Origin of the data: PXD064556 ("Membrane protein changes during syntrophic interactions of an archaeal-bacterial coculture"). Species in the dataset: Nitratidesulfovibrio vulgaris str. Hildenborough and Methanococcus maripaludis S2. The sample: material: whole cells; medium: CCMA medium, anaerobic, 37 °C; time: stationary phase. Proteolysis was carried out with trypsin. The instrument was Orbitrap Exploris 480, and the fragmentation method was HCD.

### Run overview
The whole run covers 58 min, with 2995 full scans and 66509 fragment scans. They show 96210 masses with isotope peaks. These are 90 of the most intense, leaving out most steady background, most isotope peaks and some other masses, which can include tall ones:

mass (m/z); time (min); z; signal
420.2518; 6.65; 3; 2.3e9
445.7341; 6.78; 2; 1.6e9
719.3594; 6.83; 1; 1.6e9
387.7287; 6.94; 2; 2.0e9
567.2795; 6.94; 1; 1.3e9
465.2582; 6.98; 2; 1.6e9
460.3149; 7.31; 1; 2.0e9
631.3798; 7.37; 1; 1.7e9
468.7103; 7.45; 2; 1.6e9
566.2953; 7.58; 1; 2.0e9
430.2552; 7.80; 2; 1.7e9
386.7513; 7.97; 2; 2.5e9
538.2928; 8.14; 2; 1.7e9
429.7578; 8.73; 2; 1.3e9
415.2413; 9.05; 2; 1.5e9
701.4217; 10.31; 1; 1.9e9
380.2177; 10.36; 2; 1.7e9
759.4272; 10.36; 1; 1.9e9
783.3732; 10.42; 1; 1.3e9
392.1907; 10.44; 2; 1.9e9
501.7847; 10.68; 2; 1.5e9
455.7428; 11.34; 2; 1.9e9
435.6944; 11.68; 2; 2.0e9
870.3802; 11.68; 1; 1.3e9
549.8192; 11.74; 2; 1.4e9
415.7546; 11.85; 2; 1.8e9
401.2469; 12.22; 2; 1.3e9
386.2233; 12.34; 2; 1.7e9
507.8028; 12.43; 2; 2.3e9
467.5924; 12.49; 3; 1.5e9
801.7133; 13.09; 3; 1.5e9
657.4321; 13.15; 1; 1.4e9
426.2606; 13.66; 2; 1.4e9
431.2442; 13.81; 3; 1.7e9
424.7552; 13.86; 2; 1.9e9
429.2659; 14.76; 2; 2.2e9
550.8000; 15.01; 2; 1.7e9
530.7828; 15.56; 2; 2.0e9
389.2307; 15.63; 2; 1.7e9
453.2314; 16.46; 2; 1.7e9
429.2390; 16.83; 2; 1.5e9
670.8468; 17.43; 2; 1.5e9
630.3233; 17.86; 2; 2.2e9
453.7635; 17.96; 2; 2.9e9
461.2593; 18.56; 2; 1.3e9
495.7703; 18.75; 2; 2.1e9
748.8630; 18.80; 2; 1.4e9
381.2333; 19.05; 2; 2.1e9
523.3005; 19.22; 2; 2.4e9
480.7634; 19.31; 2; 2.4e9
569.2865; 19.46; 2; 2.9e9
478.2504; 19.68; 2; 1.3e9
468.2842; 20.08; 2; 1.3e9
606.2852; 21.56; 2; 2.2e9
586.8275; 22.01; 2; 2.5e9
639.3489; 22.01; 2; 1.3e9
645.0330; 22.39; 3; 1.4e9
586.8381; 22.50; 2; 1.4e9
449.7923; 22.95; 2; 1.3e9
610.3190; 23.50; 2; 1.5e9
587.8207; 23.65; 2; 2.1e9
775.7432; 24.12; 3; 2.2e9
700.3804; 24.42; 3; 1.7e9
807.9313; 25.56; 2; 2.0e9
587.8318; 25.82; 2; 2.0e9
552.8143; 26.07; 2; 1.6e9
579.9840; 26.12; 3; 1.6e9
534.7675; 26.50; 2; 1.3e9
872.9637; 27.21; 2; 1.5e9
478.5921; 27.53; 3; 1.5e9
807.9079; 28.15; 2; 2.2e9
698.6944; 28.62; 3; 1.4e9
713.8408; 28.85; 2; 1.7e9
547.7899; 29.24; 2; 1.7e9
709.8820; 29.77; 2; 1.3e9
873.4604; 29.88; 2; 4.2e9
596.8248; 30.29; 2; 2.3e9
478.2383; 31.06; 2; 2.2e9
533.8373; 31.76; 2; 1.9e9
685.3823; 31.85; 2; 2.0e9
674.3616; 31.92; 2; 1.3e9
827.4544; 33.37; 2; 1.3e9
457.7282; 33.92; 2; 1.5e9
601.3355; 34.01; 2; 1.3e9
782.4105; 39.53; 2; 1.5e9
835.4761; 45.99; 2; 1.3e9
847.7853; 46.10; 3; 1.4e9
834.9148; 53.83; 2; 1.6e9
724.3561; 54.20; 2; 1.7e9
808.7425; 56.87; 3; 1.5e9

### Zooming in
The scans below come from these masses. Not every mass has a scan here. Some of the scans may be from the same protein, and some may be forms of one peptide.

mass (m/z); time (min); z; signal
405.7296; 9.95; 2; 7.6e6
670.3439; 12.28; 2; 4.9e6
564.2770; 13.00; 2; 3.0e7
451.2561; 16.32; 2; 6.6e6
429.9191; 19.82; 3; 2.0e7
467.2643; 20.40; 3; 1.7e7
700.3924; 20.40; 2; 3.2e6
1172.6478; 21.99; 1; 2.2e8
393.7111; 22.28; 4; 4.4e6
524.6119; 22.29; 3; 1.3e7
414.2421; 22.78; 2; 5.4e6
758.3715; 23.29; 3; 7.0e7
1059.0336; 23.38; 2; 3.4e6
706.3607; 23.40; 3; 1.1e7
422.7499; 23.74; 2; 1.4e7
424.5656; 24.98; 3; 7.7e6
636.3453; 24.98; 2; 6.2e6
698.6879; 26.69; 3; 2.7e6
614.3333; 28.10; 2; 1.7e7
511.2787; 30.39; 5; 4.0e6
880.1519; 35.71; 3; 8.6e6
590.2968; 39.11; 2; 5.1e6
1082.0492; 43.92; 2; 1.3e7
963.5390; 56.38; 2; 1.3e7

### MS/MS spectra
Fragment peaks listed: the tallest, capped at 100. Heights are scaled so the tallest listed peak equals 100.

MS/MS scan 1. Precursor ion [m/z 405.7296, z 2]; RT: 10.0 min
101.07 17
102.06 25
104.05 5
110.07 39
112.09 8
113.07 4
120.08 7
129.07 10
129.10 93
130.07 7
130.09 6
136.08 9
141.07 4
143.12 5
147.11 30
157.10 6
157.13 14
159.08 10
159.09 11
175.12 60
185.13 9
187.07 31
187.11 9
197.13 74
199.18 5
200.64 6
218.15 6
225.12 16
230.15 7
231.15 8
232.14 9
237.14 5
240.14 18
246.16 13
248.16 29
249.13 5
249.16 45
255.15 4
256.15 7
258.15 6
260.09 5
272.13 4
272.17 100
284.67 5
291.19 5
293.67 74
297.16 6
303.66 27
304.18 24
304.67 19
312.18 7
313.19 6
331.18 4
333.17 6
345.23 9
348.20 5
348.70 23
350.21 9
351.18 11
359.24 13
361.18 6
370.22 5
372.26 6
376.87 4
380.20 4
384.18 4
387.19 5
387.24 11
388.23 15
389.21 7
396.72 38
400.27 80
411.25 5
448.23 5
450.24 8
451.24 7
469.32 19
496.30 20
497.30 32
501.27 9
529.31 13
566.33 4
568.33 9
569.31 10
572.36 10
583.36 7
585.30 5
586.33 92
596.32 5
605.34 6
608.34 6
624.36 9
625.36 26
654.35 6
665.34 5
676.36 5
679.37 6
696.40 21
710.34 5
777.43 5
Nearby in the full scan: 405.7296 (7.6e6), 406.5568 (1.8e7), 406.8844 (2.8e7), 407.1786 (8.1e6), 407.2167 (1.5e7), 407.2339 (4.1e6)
Top candidate: [Gln->pyro-Glu]-QIGEKPR
Match probability: 0.99
Peak labels: immonium Q at 101.07, immonium E at 102.06, immonium R-NH3 at 112.09, y1 at 175.12, a2 at 197.13, b2 at 225.12, y2-NH3 at 255.15, y4-H2O++ at 256.15, y2 at 272.17, y5-H2O++ at 284.67, y5++ at 293.67, y6++ at 350.21, p-H2O++ at 396.72, y3 at 400.27, y4 at 529.31, y5-H2O at 568.33, y5-NH3 at 569.31, y5 at 586.33
Looks chimeric with: HVNPWNPPKK, 3+, precursor 406.23. Ions: y1 at 147.11, b2 at 237.14, b3 at 351.18, y3 at 372.26, b4 at 448.23, y4 at 469.32, y5 at 583.36

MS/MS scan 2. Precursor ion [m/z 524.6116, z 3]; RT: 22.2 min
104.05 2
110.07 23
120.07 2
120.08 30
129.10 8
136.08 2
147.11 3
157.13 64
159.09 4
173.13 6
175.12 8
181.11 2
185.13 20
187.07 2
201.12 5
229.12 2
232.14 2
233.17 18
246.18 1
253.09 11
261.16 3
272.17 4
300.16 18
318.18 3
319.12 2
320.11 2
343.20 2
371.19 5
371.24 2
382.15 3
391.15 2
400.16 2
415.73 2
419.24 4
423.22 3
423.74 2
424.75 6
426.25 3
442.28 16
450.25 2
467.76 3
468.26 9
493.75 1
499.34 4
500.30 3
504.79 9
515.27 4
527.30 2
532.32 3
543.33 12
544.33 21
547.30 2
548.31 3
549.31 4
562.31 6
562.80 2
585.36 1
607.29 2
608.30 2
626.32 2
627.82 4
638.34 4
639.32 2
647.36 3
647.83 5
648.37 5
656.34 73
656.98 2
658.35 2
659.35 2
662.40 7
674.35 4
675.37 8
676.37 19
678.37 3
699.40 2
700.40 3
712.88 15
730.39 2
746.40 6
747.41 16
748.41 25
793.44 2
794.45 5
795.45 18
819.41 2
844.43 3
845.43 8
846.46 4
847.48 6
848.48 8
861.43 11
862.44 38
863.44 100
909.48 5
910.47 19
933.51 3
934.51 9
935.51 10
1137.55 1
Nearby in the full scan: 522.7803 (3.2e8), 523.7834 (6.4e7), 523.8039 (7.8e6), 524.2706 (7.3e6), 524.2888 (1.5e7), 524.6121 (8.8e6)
Top candidate: FLGMDITRPTHGAR
Match probability: 0.99
Peak labels: immonium M at 104.05, immonium H at 110.07, immonium F at 120.08, y1 at 175.12, a2 at 233.17, b2 at 261.16, b3 at 318.18, y4-NH3 at 423.22, y9++ at 504.79, y10++ at 562.31, b11-H2O++ at 626.32, y11++ at 627.82, y6 at 638.34, y12-NH3++ at 647.83, y12++ at 656.34, y13++ at 712.88
Looks chimeric with: ISWYKVPR, 2+, precursor 524.81. Ions: b2 at 201.12, y2 at 272.17, y3 at 371.24, y5 at 662.40, b5 at 678.37, y6 at 848.48, y7 at 935.51

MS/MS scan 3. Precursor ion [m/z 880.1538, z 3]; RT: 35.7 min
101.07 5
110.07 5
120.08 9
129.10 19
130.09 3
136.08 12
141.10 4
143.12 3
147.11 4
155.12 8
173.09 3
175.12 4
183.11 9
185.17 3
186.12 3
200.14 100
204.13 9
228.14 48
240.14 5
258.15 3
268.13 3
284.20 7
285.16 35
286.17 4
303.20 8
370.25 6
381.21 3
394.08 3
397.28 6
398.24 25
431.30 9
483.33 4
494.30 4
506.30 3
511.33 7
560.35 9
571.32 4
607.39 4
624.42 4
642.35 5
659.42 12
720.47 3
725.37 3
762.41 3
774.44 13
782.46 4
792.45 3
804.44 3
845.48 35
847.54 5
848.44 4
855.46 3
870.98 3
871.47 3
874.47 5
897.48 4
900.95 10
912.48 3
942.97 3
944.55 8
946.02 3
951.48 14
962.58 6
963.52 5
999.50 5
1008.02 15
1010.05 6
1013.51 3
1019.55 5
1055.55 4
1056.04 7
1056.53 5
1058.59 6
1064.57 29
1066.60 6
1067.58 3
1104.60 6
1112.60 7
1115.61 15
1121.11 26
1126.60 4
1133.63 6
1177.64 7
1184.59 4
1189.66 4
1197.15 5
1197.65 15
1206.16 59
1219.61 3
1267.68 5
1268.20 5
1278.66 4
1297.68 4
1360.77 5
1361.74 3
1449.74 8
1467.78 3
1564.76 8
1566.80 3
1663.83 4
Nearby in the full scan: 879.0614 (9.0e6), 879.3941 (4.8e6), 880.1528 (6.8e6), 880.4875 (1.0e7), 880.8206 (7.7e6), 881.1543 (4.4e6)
Top candidate: NIGLILLTHVDGNYGNVADVEKVGK
Match probability: 0.99
Peak labels: immonium H at 110.07, y1-H2O at 129.10, y1-NH3 at 130.09, immonium Y at 136.08, y1 at 147.11, y2-H2O at 186.12, a2 at 200.14, y2 at 204.13, b2 at 228.14, internal EK-H2O at 240.14, internal EK at 258.15, b3-NH3 at 268.13, internal IGL at 284.20, b3 at 285.16, y3 at 303.20, a4 at 370.25, b4-NH3 at 381.21, internal IGLI at 397.28, b4 at 398.24, y4 at 431.30, a5 at 483.33, b5-NH3 at 494.30, b5 at 511.33, y5 at 560.35, b6-NH3 at 607.39, b6 at 624.42, y6 at 659.42, b7-NH3 at 720.47, y14++ at 725.37, b14++ at 762.41, y7 at 774.44, y23+++ at 804.44, y8 at 845.48, p-NH3+++ at 874.47, b17++ at 897.48, y17++ at 900.95, y18-NH3++ at 942.97, y9 at 944.55, y18++ at 951.48, y19-NH3++ at 999.50, y19++ at 1008.02, y20-H2O++ at 1055.55, y20-NH3++ at 1056.04, y10 at 1058.59, y20++ at 1064.57, y21-NH3++ at 1112.60, y11 at 1115.61, y21++ at 1121.11, y22++ at 1177.64, y23-H2O++ at 1197.15, y23-NH3++ at 1197.65, y23++ at 1206.16, y12 at 1278.66, b13 at 1360.77, y14 at 1449.74, y15 at 1564.76, y16 at 1663.83

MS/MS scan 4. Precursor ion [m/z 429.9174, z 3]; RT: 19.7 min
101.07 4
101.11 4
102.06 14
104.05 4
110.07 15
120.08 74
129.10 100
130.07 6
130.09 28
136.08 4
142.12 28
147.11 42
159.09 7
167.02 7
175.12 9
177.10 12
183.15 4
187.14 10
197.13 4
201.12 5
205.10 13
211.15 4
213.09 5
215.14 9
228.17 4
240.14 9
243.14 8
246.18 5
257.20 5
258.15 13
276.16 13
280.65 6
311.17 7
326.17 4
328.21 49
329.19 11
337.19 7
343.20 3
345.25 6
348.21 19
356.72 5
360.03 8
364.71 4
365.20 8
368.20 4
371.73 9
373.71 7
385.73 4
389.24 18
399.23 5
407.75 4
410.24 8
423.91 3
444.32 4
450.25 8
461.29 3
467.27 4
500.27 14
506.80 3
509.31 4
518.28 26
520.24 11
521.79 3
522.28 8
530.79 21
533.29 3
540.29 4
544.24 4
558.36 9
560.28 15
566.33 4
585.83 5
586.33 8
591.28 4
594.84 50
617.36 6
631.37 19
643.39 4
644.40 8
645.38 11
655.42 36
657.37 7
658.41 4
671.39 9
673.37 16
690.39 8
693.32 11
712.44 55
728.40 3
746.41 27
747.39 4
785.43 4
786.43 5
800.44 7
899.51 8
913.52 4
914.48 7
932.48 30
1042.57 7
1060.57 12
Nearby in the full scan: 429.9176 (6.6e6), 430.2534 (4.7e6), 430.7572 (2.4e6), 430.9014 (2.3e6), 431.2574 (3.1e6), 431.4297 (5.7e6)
Top candidate: VKKWDLELEK
Match probability: 0.99
Peak labels: immonium K at 101.11, immonium E at 102.06, y1-H2O at 129.10, y1-NH3 at 130.09, y1 at 147.11, immonium W at 159.09, b2-NH3 at 211.15, b2 at 228.17, y2-H2O at 258.15, y2 at 276.16, b5++ at 329.19, b6++ at 385.73, y3 at 389.24, p-H2O+++ at 423.91, y4-H2O at 500.27, b8++ at 506.80, y4 at 518.28, y8-H2O++ at 521.79, y8-NH3++ at 522.28, y8++ at 530.79, internal WDLE at 544.24, y9-H2O++ at 585.83, y9-NH3++ at 586.33, y9++ at 594.84, y5 at 631.37, b5 at 657.37, y7 at 932.48, y8-H2O at 1042.57, y8 at 1060.57
Looks chimeric with: FGPNVVVK, 2+, precursor 430.26. Ions: b2 at 205.10, y2 at 246.18, y3 at 345.25, y4 at 444.32, y5 at 558.36, y6 at 655.42, y7 at 712.44

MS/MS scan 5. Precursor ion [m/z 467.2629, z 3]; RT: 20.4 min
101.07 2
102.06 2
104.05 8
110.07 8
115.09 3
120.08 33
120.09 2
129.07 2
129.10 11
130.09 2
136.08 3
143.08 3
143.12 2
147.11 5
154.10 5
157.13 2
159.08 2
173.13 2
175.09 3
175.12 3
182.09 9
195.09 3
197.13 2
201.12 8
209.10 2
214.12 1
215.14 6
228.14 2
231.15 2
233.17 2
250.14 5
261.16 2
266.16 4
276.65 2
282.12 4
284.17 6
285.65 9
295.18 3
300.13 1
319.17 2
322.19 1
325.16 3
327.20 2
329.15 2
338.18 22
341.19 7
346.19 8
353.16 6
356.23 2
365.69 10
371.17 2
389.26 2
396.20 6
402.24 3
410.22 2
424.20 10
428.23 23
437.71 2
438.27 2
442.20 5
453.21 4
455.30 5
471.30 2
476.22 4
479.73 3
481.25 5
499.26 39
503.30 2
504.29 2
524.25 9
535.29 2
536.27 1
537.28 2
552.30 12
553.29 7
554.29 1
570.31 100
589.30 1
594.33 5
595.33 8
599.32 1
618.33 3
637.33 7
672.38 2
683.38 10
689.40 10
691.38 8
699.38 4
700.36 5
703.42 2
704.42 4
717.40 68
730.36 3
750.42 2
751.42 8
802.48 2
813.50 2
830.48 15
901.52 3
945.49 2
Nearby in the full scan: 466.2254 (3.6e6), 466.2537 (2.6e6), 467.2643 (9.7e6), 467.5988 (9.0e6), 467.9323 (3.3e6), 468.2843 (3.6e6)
Top candidate: KLNVDFIAASGHK
Match probability: 0.99
Peak labels: immonium H at 110.07, internal AA-CO at 115.09, immonium F at 120.08, y1-H2O at 129.10, y1-NH3 at 130.09, internal AA at 143.08, y1 at 147.11, internal AS at 159.08, internal GH at 195.09, internal NV at 214.12, internal LN at 228.14, y5++ at 250.14, y2-H2O at 266.16, y6-H2O++ at 276.65, internal SGH at 282.12, y2 at 284.17, y6++ at 285.65, internal LNV at 327.20, internal NVD at 329.15, y3 at 341.19, internal ASGH at 353.16, b3 at 356.23, y4-H2O at 410.22, y4 at 428.23, b4-NH3 at 438.27, b4 at 455.30, internal NVDF at 476.22, y5-H2O at 481.25, y5 at 499.26, y6-H2O at 552.30, y6 at 570.31, b12-H2O++ at 618.33, y7 at 683.38, a6 at 689.40, b6-H2O at 699.38, b6 at 717.40, a7 at 802.48, b7 at 830.48, b8 at 901.52, y9 at 945.49

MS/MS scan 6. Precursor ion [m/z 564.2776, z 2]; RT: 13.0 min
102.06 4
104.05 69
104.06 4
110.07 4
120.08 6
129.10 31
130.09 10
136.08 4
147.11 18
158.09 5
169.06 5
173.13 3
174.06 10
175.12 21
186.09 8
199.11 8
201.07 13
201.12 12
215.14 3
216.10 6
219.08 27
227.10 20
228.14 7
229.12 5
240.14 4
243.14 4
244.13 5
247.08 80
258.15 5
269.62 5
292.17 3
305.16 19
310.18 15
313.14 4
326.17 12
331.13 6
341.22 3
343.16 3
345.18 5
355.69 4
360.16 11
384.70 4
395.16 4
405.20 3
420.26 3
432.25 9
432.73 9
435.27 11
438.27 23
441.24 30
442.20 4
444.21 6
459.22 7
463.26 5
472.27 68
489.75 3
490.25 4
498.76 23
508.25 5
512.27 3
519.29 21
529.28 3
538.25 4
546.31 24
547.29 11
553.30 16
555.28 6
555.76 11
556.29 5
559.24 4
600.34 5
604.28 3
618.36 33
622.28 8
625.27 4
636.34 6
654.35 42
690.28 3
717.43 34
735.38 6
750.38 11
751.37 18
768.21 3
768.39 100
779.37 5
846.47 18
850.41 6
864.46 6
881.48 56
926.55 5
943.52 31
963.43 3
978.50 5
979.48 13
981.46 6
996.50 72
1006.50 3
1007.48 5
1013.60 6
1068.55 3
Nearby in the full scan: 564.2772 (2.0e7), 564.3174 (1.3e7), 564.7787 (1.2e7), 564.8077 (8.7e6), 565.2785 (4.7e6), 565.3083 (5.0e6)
Top candidate: MDINTDKYK
Match probability: 0.99
Peak labels: immonium M at 104.05, y1-H2O at 129.10, y1-NH3 at 130.09, immonium Y at 136.08, y1 at 147.11, internal DI-CO at 201.12, internal NT at 216.10, a2 at 219.08, internal IN at 228.14, internal DI at 229.12, internal DK at 244.13, b2 at 247.08, y2-H2O at 292.17, y2 at 310.18, internal NTD at 331.13, internal DIN at 343.16, internal TDK at 345.18, b3 at 360.16, y6++ at 384.70, y3-H2O at 420.26, y7-NH3++ at 432.73, y3 at 438.27, y7++ at 441.24, internal DINT at 444.21, internal NTDK at 459.22, y8-H2O++ at 489.75, y8-NH3++ at 490.25, y8++ at 498.76, internal TDKY at 508.25, y4 at 553.30, p-NH3++ at 555.76, y5-H2O at 636.34, y5 at 654.35, b6 at 690.28, y6-H2O at 750.38, y6-NH3 at 751.37, y6 at 768.39, y7 at 881.48, b8-H2O at 963.43, y8-H2O at 978.50, y8-NH3 at 979.48, y8 at 996.50

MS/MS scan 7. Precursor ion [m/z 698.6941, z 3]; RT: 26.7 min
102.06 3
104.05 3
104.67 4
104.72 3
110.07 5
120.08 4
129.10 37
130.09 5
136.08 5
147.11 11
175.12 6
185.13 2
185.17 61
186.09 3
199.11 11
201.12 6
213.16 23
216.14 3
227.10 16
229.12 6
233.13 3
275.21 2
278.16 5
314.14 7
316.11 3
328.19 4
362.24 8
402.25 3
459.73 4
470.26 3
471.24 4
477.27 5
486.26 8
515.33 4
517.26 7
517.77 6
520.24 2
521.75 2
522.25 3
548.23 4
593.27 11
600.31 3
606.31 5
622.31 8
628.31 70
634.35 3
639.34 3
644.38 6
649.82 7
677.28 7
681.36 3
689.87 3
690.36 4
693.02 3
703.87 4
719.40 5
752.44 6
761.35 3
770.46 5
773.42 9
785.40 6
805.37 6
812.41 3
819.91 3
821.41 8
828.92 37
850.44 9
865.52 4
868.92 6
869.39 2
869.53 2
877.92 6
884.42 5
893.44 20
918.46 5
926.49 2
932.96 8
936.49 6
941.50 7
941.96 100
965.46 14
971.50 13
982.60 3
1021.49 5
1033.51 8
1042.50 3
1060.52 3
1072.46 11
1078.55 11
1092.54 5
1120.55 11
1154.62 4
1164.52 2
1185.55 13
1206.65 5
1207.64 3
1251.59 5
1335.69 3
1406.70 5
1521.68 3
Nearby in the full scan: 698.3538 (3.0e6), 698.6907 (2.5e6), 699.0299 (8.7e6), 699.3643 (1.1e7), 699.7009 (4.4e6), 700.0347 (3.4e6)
Top candidate: VIPQSYAEKIDMLEDSKK
Match probability: 0.90
Peak labels: immonium E at 102.06, immonium M at 104.05, y1-H2O at 129.10, y1-NH3 at 130.09, immonium Y at 136.08, y1 at 147.11, a2 at 185.17, b2 at 213.16, y2 at 275.21, y3 at 362.24, y4 at 477.27, internal EKID at 486.26, y5 at 606.31, p-NH3+++ at 693.02, y12++ at 703.87, y6 at 719.40, y13++ at 785.40, y14-H2O++ at 819.91, y14++ at 828.92, y7 at 850.44, y15-NH3++ at 884.42, y16-NH3++ at 932.96, y8 at 965.46, y9 at 1078.55, y10 at 1206.65, y11 at 1335.69

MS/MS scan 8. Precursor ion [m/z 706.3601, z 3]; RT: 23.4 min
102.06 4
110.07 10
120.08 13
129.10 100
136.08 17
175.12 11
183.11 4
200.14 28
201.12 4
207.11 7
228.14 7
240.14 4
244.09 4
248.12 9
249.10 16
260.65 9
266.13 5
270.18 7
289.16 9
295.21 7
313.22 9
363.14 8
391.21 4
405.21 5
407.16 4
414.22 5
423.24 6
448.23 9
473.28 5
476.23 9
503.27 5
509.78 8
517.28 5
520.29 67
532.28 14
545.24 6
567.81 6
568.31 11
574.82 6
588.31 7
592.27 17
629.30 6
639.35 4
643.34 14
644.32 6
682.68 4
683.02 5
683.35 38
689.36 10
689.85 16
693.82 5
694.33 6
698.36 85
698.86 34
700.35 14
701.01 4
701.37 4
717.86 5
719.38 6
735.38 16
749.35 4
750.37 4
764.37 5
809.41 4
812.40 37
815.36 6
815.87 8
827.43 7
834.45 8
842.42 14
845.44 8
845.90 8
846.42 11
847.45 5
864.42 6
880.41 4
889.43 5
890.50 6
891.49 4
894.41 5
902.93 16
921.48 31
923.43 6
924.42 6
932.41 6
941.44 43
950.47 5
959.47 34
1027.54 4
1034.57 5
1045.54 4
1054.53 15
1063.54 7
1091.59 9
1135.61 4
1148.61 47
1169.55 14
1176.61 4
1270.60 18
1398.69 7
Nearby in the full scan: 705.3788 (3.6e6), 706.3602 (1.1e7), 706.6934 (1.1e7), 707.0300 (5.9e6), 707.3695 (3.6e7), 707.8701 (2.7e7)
Top candidate: AKLNYEKTDIEEYPTFR
Match probability: 0.99
Peak labels: immonium E at 102.06, immonium F at 120.08, immonium Y at 136.08, y1 at 175.12, b2-NH3 at 183.11, b2 at 200.14, internal LN at 228.14, y4++ at 260.65, b3-H2O at 295.21, b3 at 313.22, internal NYE at 407.16, y3 at 423.24, y4-NH3 at 503.27, y4 at 520.29, b9++ at 532.28, y16+++ at 682.68, y16+++ 13C at 683.02, y5 at 683.35, p-H2O+++ at 700.35, b6-H2O at 701.37, b12++ at 717.86, b6 at 719.38, y12++ at 764.37, y6 at 812.40, y13++ at 845.90, b15-H2O++ at 889.43, y14-NH3++ at 894.41, y14++ at 902.93, y7-H2O at 923.43, y7-NH3 at 924.42, y7 at 941.44, y15-H2O++ at 950.47, y15++ at 959.47, b9-H2O at 1045.54, y8 at 1054.53, b9 at 1063.54, y9 at 1169.55, b10 at 1176.61, y10 at 1270.60, y11 at 1398.69
Looks chimeric with: SGKLSPSTSISFNEESNDVHISTDGGR, 4+, precursor 706.09. Ions: y3 at 289.16, b5 at 473.28, y6 at 592.27, y8 at 842.42, b9 at 845.44

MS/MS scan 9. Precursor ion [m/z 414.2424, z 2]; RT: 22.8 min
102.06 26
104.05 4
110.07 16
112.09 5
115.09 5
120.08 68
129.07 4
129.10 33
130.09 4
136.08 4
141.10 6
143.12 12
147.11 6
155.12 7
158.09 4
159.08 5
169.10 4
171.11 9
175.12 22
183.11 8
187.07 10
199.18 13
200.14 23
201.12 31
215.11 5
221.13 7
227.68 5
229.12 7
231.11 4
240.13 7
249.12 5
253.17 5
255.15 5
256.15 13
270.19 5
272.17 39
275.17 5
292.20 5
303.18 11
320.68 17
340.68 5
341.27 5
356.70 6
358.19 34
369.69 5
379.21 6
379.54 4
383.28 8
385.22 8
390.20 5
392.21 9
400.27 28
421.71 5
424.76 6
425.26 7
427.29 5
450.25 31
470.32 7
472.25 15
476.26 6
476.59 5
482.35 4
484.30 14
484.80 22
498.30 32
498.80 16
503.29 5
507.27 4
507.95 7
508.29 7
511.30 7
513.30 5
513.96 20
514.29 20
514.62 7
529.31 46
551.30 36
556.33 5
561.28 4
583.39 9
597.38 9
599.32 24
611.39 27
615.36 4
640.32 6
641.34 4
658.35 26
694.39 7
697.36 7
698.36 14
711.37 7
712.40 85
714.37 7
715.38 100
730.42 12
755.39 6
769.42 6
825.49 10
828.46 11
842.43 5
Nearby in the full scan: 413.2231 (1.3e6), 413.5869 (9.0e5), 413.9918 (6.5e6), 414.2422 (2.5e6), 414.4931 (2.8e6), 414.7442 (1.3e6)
Relative to scan 1, the neutral mass is about 17.03 Da heavier. Shared peaks include scan 1's y1, y2, y3 and y4.
Top candidate: QIGEKPR
Match probability: 0.90
Peak labels: immonium E at 102.06, immonium R-NH3 at 112.09, y1-NH3 at 158.09, y1 at 175.12, y2-NH3 at 255.15, y4-H2O++ at 256.15, y2 at 272.17, y3 at 400.27, y4-H2O at 511.30, y4 at 529.31
Looks chimeric with: AGFTFAGR, 2+, precursor 413.72. Ions: b2 at 129.07, y3 at 303.18, y4 at 450.25, y5 at 551.30, y6 at 698.36, y7 at 755.39

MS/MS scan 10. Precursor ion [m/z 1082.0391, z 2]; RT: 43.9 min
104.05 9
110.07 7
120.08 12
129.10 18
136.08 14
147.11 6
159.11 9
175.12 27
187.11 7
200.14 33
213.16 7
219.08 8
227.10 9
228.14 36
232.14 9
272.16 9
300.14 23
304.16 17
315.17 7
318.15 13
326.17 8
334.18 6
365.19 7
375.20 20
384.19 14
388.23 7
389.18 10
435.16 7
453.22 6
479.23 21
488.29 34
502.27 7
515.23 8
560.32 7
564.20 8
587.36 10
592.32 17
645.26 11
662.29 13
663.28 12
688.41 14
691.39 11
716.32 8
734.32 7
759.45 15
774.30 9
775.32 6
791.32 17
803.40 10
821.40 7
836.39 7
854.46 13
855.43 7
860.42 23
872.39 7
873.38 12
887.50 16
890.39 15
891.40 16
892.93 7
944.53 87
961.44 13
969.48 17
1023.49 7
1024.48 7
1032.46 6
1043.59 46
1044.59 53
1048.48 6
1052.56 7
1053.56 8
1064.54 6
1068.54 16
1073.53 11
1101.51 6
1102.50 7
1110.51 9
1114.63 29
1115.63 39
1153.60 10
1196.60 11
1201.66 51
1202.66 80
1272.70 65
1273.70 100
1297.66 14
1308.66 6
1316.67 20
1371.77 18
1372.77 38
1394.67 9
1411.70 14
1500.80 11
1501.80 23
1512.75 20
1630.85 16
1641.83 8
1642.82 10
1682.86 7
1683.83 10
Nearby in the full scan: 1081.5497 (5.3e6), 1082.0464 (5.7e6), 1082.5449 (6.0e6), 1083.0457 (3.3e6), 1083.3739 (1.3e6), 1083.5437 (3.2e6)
Top candidate: MSVYGLTNTQVDYVINSMK
Match probability: 0.99
Peak labels: immonium M at 104.05, y1-H2O at 129.10, immonium Y at 136.08, y1 at 147.11, b2 at 219.08, b3-H2O at 300.14, b3 at 318.15, y3 at 365.19, y4 at 479.23, y5 at 592.32, y6 at 691.39, y7 at 854.46, y8 at 969.48, y9 at 1068.54, p-NH3++ at 1073.53, y10 at 1196.60, y11 at 1297.66, y12-NH3 at 1394.67, y12 at 1411.70, y13 at 1512.75, y15 at 1682.86
Looks chimeric with: NISSMEEVASAVGQATVLAER, 2+, precursor 1081.55. Ions: y1 at 175.12, b2 at 228.14, y2 at 304.16, b3 at 315.17, y4 at 488.29, b6 at 662.29, y6 at 688.41, y8 at 887.50, y9 at 944.53, b9 at 961.44, y10 at 1043.59, y11 at 1114.63, y12 at 1201.66, y13 at 1272.70, y14 at 1371.77

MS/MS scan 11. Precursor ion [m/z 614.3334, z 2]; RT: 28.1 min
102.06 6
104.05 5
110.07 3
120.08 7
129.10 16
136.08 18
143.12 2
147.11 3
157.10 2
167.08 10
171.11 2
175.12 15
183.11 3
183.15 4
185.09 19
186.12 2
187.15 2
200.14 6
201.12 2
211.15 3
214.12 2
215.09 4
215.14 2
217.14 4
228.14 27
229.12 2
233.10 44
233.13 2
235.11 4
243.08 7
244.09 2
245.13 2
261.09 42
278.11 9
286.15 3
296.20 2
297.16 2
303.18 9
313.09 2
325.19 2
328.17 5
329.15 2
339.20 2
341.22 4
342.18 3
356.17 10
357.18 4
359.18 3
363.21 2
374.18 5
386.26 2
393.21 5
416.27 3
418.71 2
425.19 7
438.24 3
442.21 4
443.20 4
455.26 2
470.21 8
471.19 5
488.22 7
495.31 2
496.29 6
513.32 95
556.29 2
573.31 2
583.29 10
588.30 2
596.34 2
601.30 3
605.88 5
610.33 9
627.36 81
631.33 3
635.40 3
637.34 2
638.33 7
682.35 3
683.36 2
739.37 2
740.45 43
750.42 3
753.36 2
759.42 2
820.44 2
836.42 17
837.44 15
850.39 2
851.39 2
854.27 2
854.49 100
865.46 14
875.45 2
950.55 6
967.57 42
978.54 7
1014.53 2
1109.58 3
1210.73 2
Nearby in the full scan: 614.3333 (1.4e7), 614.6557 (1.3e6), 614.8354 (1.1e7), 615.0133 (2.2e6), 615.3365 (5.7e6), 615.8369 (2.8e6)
Top candidate: EMINLNPIQR
Match probability: 0.99
Peak labels: a1 at 102.06, immonium M at 104.05, y1 at 175.12, internal PI-CO at 183.15, internal IN-CO at 200.14, internal PI at 211.15, internal MI-CO at 217.14, internal IN at 228.14, a2 at 233.10, b2-H2O at 243.08, internal MI at 245.13, b2 at 261.09, y2-NH3 at 286.15, y2 at 303.18, internal LNP at 325.19, internal PIQ at 339.20, internal INL at 341.22, internal NLN at 342.18, b3-H2O at 356.17, internal MIN at 359.18, b3 at 374.18, y3 at 416.27, internal INLN at 455.26, b4-H2O at 470.21, b4-NH3 at 471.19, b4 at 488.22, y4-NH3 at 496.29, y4 at 513.32, a5 at 573.31, b5-H2O at 583.29, b5 at 601.30, y5-NH3 at 610.33, y5 at 627.36, y6 at 740.45, y7 at 854.49, y8-NH3 at 950.55, y8 at 967.57

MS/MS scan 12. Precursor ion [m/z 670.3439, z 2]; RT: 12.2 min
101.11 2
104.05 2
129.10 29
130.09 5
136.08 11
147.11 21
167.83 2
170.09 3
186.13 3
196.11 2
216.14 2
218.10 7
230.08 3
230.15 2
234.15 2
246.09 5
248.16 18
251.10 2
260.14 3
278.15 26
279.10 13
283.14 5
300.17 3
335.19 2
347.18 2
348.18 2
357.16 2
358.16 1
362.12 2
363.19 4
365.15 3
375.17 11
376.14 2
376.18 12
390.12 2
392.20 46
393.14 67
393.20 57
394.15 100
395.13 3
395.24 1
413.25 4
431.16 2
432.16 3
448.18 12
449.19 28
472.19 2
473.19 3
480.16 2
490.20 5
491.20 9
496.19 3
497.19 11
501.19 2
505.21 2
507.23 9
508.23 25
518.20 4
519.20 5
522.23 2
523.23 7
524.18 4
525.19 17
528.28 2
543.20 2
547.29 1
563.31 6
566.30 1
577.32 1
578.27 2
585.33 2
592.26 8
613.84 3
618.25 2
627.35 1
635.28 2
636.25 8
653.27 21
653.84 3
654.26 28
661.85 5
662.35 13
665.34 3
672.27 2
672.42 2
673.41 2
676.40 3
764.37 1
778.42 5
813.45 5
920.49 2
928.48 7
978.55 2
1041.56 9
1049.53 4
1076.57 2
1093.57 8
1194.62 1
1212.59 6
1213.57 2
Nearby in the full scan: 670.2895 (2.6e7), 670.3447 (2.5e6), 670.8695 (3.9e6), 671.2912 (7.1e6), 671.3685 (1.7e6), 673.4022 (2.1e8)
Top candidate: KYENEVLETSK
Match probability: 0.90
Peak labels: a1 at 101.11, y1-H2O at 129.10, y1-NH3 at 130.09, immonium Y at 136.08, y1 at 147.11, y2-H2O at 216.14, y2 at 234.15, y3 at 335.19, y5 at 577.32, y6 at 676.40

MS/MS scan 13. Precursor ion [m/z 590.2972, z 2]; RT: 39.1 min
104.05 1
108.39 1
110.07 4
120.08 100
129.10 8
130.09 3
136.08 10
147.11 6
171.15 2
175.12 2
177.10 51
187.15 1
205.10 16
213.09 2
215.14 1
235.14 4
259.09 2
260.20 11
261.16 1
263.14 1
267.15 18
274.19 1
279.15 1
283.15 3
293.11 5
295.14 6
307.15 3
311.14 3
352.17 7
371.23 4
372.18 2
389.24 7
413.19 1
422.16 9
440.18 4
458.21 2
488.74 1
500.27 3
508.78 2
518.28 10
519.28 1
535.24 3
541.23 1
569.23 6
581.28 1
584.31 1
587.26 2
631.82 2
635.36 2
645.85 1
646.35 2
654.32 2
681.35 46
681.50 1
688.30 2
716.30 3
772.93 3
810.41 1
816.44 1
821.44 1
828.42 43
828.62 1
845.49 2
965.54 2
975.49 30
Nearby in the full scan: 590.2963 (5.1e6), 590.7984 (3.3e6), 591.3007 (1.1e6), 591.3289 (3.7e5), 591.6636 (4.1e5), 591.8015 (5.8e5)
Top candidate: GFFFYEELK
Match probability: 0.90
Peak labels: immonium F at 120.08, y1-H2O at 129.10, y1-NH3 at 130.09, immonium Y at 136.08, y1 at 147.11, a2 at 177.10, b2 at 205.10, internal EE at 259.09, y2 at 260.20, internal FF-CO at 267.15, internal FY-CO at 283.15, internal YE at 293.11, internal FF at 295.14, internal FY at 311.14, b3 at 352.17, y3-H2O at 371.23, internal EEL at 372.18, y3 at 389.24, internal YEE at 422.16, internal FYE at 440.18, internal FFY at 458.21, y4-H2O at 500.27, y4 at 518.28, internal FYEE at 569.23, internal FFYE at 587.26, y5 at 681.35, y6-H2O at 810.41, y6 at 828.42, y7 at 975.49

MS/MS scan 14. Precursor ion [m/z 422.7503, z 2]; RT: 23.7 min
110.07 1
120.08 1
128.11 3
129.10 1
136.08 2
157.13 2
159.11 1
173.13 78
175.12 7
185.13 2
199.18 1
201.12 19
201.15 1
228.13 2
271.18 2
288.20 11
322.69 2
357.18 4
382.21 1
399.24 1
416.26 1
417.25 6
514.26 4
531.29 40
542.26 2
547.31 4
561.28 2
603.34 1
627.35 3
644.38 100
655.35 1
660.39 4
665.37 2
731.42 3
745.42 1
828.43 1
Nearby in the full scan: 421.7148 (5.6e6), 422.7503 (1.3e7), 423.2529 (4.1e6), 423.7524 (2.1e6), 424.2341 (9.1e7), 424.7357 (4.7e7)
Top candidate: SIINELR
Match probability: 0.99
Peak labels: a2 at 173.13, y1 at 175.12, b2 at 201.12, internal IN at 228.13, y2-NH3 at 271.18, y2 at 288.20, y5++ at 322.69, internal INE at 357.18, y3-H2O at 399.24, y3 at 417.25, y4-NH3 at 514.26, y4 at 531.29, y5-NH3 at 627.35, y5 at 644.38
Looks chimeric with: IAIMLQR, 2+, precursor 422.76. Ions: b2 at 185.13, y3 at 416.26, y4 at 547.31, y5 at 660.39, y6 at 731.42

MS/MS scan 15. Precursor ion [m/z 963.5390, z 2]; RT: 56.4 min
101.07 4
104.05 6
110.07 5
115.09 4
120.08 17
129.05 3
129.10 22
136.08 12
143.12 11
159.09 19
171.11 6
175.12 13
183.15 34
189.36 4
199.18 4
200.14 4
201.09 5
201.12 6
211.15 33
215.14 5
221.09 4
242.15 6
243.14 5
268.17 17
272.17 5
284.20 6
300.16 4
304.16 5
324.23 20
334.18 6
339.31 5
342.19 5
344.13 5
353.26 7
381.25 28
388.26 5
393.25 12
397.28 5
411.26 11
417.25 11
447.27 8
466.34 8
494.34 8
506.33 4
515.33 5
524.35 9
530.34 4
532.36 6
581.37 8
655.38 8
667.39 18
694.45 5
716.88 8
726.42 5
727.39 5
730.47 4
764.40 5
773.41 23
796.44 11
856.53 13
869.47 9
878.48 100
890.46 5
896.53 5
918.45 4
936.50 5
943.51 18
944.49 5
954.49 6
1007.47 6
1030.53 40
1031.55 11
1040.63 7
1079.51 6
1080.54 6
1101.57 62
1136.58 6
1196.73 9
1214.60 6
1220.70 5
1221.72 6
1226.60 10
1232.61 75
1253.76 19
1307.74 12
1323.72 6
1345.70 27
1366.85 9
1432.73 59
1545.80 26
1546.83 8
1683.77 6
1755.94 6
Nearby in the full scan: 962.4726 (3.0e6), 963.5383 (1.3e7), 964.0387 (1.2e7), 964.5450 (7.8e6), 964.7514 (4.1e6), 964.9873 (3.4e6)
Top candidate: GIPILSLMASFEHLIER
Match probability: 0.99
Peak labels: immonium M at 104.05, immonium H at 110.07, immonium F at 120.08, a2 at 143.12, b2 at 171.11, y1 at 175.12, internal IP-CO at 183.15, internal LS at 201.12, internal IP at 211.15, internal IE-CO at 215.14, internal IE at 243.14, b3 at 268.17, y2 at 304.16, internal IPI at 324.23, a4 at 353.26, b4 at 381.25, internal PILS at 411.26, y3 at 417.25, b5 at 494.34, internal PILSL at 524.35, y4 at 530.34, b6 at 581.37, internal PILSLM at 655.38, y5 at 667.39, b7 at 694.45, y12++ at 716.88, y13-H2O++ at 764.40, y13++ at 773.41, y6 at 796.44, y15-H2O++ at 869.47, y15++ at 878.48, b9 at 896.53, y7 at 943.51, y8 at 1030.53, y9 at 1101.57, y10-H2O at 1214.60, y10 at 1232.61, y11 at 1345.70, y12 at 1432.73, y13 at 1545.80, y15 at 1755.94

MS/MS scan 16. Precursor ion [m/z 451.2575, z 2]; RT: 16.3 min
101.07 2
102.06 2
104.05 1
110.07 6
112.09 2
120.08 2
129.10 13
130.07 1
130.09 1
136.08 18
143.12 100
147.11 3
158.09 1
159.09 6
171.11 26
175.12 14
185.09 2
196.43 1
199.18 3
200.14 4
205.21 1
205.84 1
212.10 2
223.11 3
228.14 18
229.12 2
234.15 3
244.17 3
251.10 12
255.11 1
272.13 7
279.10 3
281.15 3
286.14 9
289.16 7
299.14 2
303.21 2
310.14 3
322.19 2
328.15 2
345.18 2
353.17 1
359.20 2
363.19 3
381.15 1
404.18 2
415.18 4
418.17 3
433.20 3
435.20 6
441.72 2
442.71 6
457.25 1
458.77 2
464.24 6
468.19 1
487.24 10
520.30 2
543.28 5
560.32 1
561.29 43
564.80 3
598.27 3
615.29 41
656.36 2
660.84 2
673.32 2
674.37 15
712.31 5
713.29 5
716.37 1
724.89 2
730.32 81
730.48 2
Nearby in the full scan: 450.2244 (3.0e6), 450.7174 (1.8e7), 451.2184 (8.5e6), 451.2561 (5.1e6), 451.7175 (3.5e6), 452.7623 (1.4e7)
Top candidate: GGILPTESK
Match probability: 0.99
Peak labels: immonium E at 102.06, y1-H2O at 129.10, y1-NH3 at 130.09, y1 at 147.11, a3 at 200.14, b3 at 228.14, y2 at 234.15, y5++ at 281.15, y3-H2O at 345.18, y3 at 363.19, y4 at 464.24, y5-H2O at 543.28, y5 at 561.29, y6-H2O at 656.36, y6 at 674.37

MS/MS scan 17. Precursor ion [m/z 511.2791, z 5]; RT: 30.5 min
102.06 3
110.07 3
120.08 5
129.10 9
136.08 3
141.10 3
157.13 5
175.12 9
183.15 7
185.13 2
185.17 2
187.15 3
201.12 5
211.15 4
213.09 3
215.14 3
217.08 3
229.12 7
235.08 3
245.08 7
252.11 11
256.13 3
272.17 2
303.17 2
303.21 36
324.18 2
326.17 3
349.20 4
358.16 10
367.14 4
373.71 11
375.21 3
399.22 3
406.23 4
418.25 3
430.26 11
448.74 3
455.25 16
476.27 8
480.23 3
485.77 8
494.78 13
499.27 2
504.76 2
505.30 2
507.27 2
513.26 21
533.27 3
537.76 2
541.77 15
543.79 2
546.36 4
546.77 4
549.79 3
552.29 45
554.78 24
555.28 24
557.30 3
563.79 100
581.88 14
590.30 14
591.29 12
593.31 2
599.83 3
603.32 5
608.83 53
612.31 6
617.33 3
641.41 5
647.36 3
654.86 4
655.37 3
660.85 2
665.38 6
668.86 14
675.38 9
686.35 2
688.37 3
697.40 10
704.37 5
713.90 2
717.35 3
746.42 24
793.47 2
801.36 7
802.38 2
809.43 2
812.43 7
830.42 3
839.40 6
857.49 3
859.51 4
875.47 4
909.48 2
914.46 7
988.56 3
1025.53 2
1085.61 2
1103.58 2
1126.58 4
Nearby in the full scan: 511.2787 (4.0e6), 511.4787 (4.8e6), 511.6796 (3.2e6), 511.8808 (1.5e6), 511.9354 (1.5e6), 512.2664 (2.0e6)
Top candidate: NHDIIRFETPILDEIAEKDKR
Match probability: 0.99
Peak labels: immonium E at 102.06, immonium H at 110.07, immonium F at 120.08, internal IA-CO at 157.13, y1 at 175.12, internal PI-CO at 183.15, internal IA at 185.13, internal DI-CO at 201.12, internal PI at 211.15, internal DE-CO at 217.08, internal DI at 229.12, b2-NH3 at 235.08, internal DE at 245.08, b2 at 252.11, y2 at 303.21, internal LDE at 358.16, b3 at 367.14, y6++ at 373.71, b6++ at 375.21, y10+++ at 406.23, y3 at 418.25, y7++ at 430.26, b7++ at 448.74, y12+++ at 476.27, b4 at 480.23, y8-H2O++ at 485.77, y8++ at 494.78, b8-NH3++ at 504.76, b8++ at 513.26, y9++ at 552.29, b9-H2O++ at 554.78, b9-NH3++ at 555.28, b9++ at 563.79, b5 at 593.31, y10-H2O++ at 599.83, b10-H2O++ at 603.32, y10++ at 608.83, b10++ at 612.31, y11++ at 665.38, b11++ at 668.86, y5 at 675.38, y12++ at 713.90, y6 at 746.42, y7 at 859.51, b8 at 1025.53, y9 at 1103.58, b9 at 1126.58

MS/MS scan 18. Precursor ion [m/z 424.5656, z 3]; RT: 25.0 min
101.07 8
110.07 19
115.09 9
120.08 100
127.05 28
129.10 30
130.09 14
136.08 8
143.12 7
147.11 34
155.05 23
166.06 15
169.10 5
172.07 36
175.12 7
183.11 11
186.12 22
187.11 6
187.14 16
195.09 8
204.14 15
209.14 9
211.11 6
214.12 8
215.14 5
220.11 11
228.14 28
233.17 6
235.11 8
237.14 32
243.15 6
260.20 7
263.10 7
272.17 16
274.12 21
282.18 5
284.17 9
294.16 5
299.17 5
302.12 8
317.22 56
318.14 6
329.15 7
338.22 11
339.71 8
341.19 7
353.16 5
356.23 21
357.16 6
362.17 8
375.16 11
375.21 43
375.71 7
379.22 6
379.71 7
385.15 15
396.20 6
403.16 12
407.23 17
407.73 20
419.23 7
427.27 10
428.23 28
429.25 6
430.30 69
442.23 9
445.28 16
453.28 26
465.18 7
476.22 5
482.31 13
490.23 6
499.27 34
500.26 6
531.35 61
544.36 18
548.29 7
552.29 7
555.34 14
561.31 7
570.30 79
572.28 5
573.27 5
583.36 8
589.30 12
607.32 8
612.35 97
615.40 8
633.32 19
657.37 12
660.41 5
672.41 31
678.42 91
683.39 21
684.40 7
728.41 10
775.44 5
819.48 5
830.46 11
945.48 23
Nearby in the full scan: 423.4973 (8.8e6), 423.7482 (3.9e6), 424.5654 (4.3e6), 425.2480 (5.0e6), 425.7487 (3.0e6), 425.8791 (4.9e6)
Against scan 5, the neutral mass is about 128.09 Da lighter. The peaks in common include that scan's y1, y2, y3, y5, y6, y7 and y9. Moved by the same mass: that scan's b3 to 228.14 (b2 here), b6 to 589.30 (b5 here).
Top candidate: LNVDFIAASGHK
Match probability: 0.99
Peak labels: immonium H at 110.07, immonium F at 120.08, y1-H2O at 129.10, y1-NH3 at 130.09, y1 at 147.11, b2-NH3 at 211.11, b2 at 228.14, y2 at 284.17, internal NVD at 329.15, y3 at 341.19, internal VDF at 362.17, b4 at 442.23, internal NVDF at 476.22, y5 at 499.27, y6-H2O at 552.29, y6 at 570.30, b5-NH3 at 572.28, b5 at 589.30, y7 at 683.39, y8 at 830.46, y9 at 945.48

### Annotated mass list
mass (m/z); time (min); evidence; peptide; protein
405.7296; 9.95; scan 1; [Gln->pyro-Glu]-QIGEKPR; MMP1240 (or a close relative)
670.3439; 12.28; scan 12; KYENEVLETSK; MMP1240
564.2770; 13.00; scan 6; MDINTDKYK; MMP1240 (or a close relative)
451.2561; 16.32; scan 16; GGILPTESK; MMP1240
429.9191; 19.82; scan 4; VKKWDLELEK; MMP1240
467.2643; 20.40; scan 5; KLNVDFIAASGHK; MMP1240 (or a close relative)
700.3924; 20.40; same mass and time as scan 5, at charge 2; KLNVDFIAASGHK; MMP1240 (or a close relative)
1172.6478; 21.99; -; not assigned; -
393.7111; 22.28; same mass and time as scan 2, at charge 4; FLGMDITRPTHGAR; MMP1240 (or a close relative)
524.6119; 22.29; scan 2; FLGMDITRPTHGAR; MMP1240 (or a close relative)
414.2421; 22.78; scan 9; QIGEKPR; MMP1240 (or a close relative)
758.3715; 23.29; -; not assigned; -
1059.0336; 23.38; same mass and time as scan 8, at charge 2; AKLNYEKTDIEEYPTFR; MMP1240
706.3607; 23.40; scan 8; AKLNYEKTDIEEYPTFR; MMP1240
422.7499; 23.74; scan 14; SIINELR; MMP1240 (or a close relative)
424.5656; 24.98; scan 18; LNVDFIAASGHK; MMP1240 (or a close relative)
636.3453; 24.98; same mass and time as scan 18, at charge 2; LNVDFIAASGHK; MMP1240 (or a close relative)
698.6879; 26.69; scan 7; VIPQSYAEKIDMLEDSKK; a variant or close relative of MMP1240
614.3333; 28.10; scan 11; EMINLNPIQR; MMP1240 (or a close relative)
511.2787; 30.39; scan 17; NHDIIRFETPILDEIAEKDKR; MMP1240
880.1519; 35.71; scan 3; NIGLILLTHVDGNYGNVADVEKVGK; MMP1240 (or a close relative)
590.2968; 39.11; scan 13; GFFFYEELK; MMP1240 (or a close relative)
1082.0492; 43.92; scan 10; MSVYGLTNTQVDYVINSMK; MMP1240
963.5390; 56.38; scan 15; GIPILSLMASFEHLIER; MMP1240 (or a close relative)

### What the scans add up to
- Scans 1, 2, 3, 4, 5, 6, 7, 8, 9, 10, 11, 12, 13, 14, 15, 16, 17 and 18: 17 peptides of O-phospho-L-seryl-tRNA:Cys-tRNA synthase (MMP1240, Q6LXV6, Methanococcus maripaludis) or of its close relatives.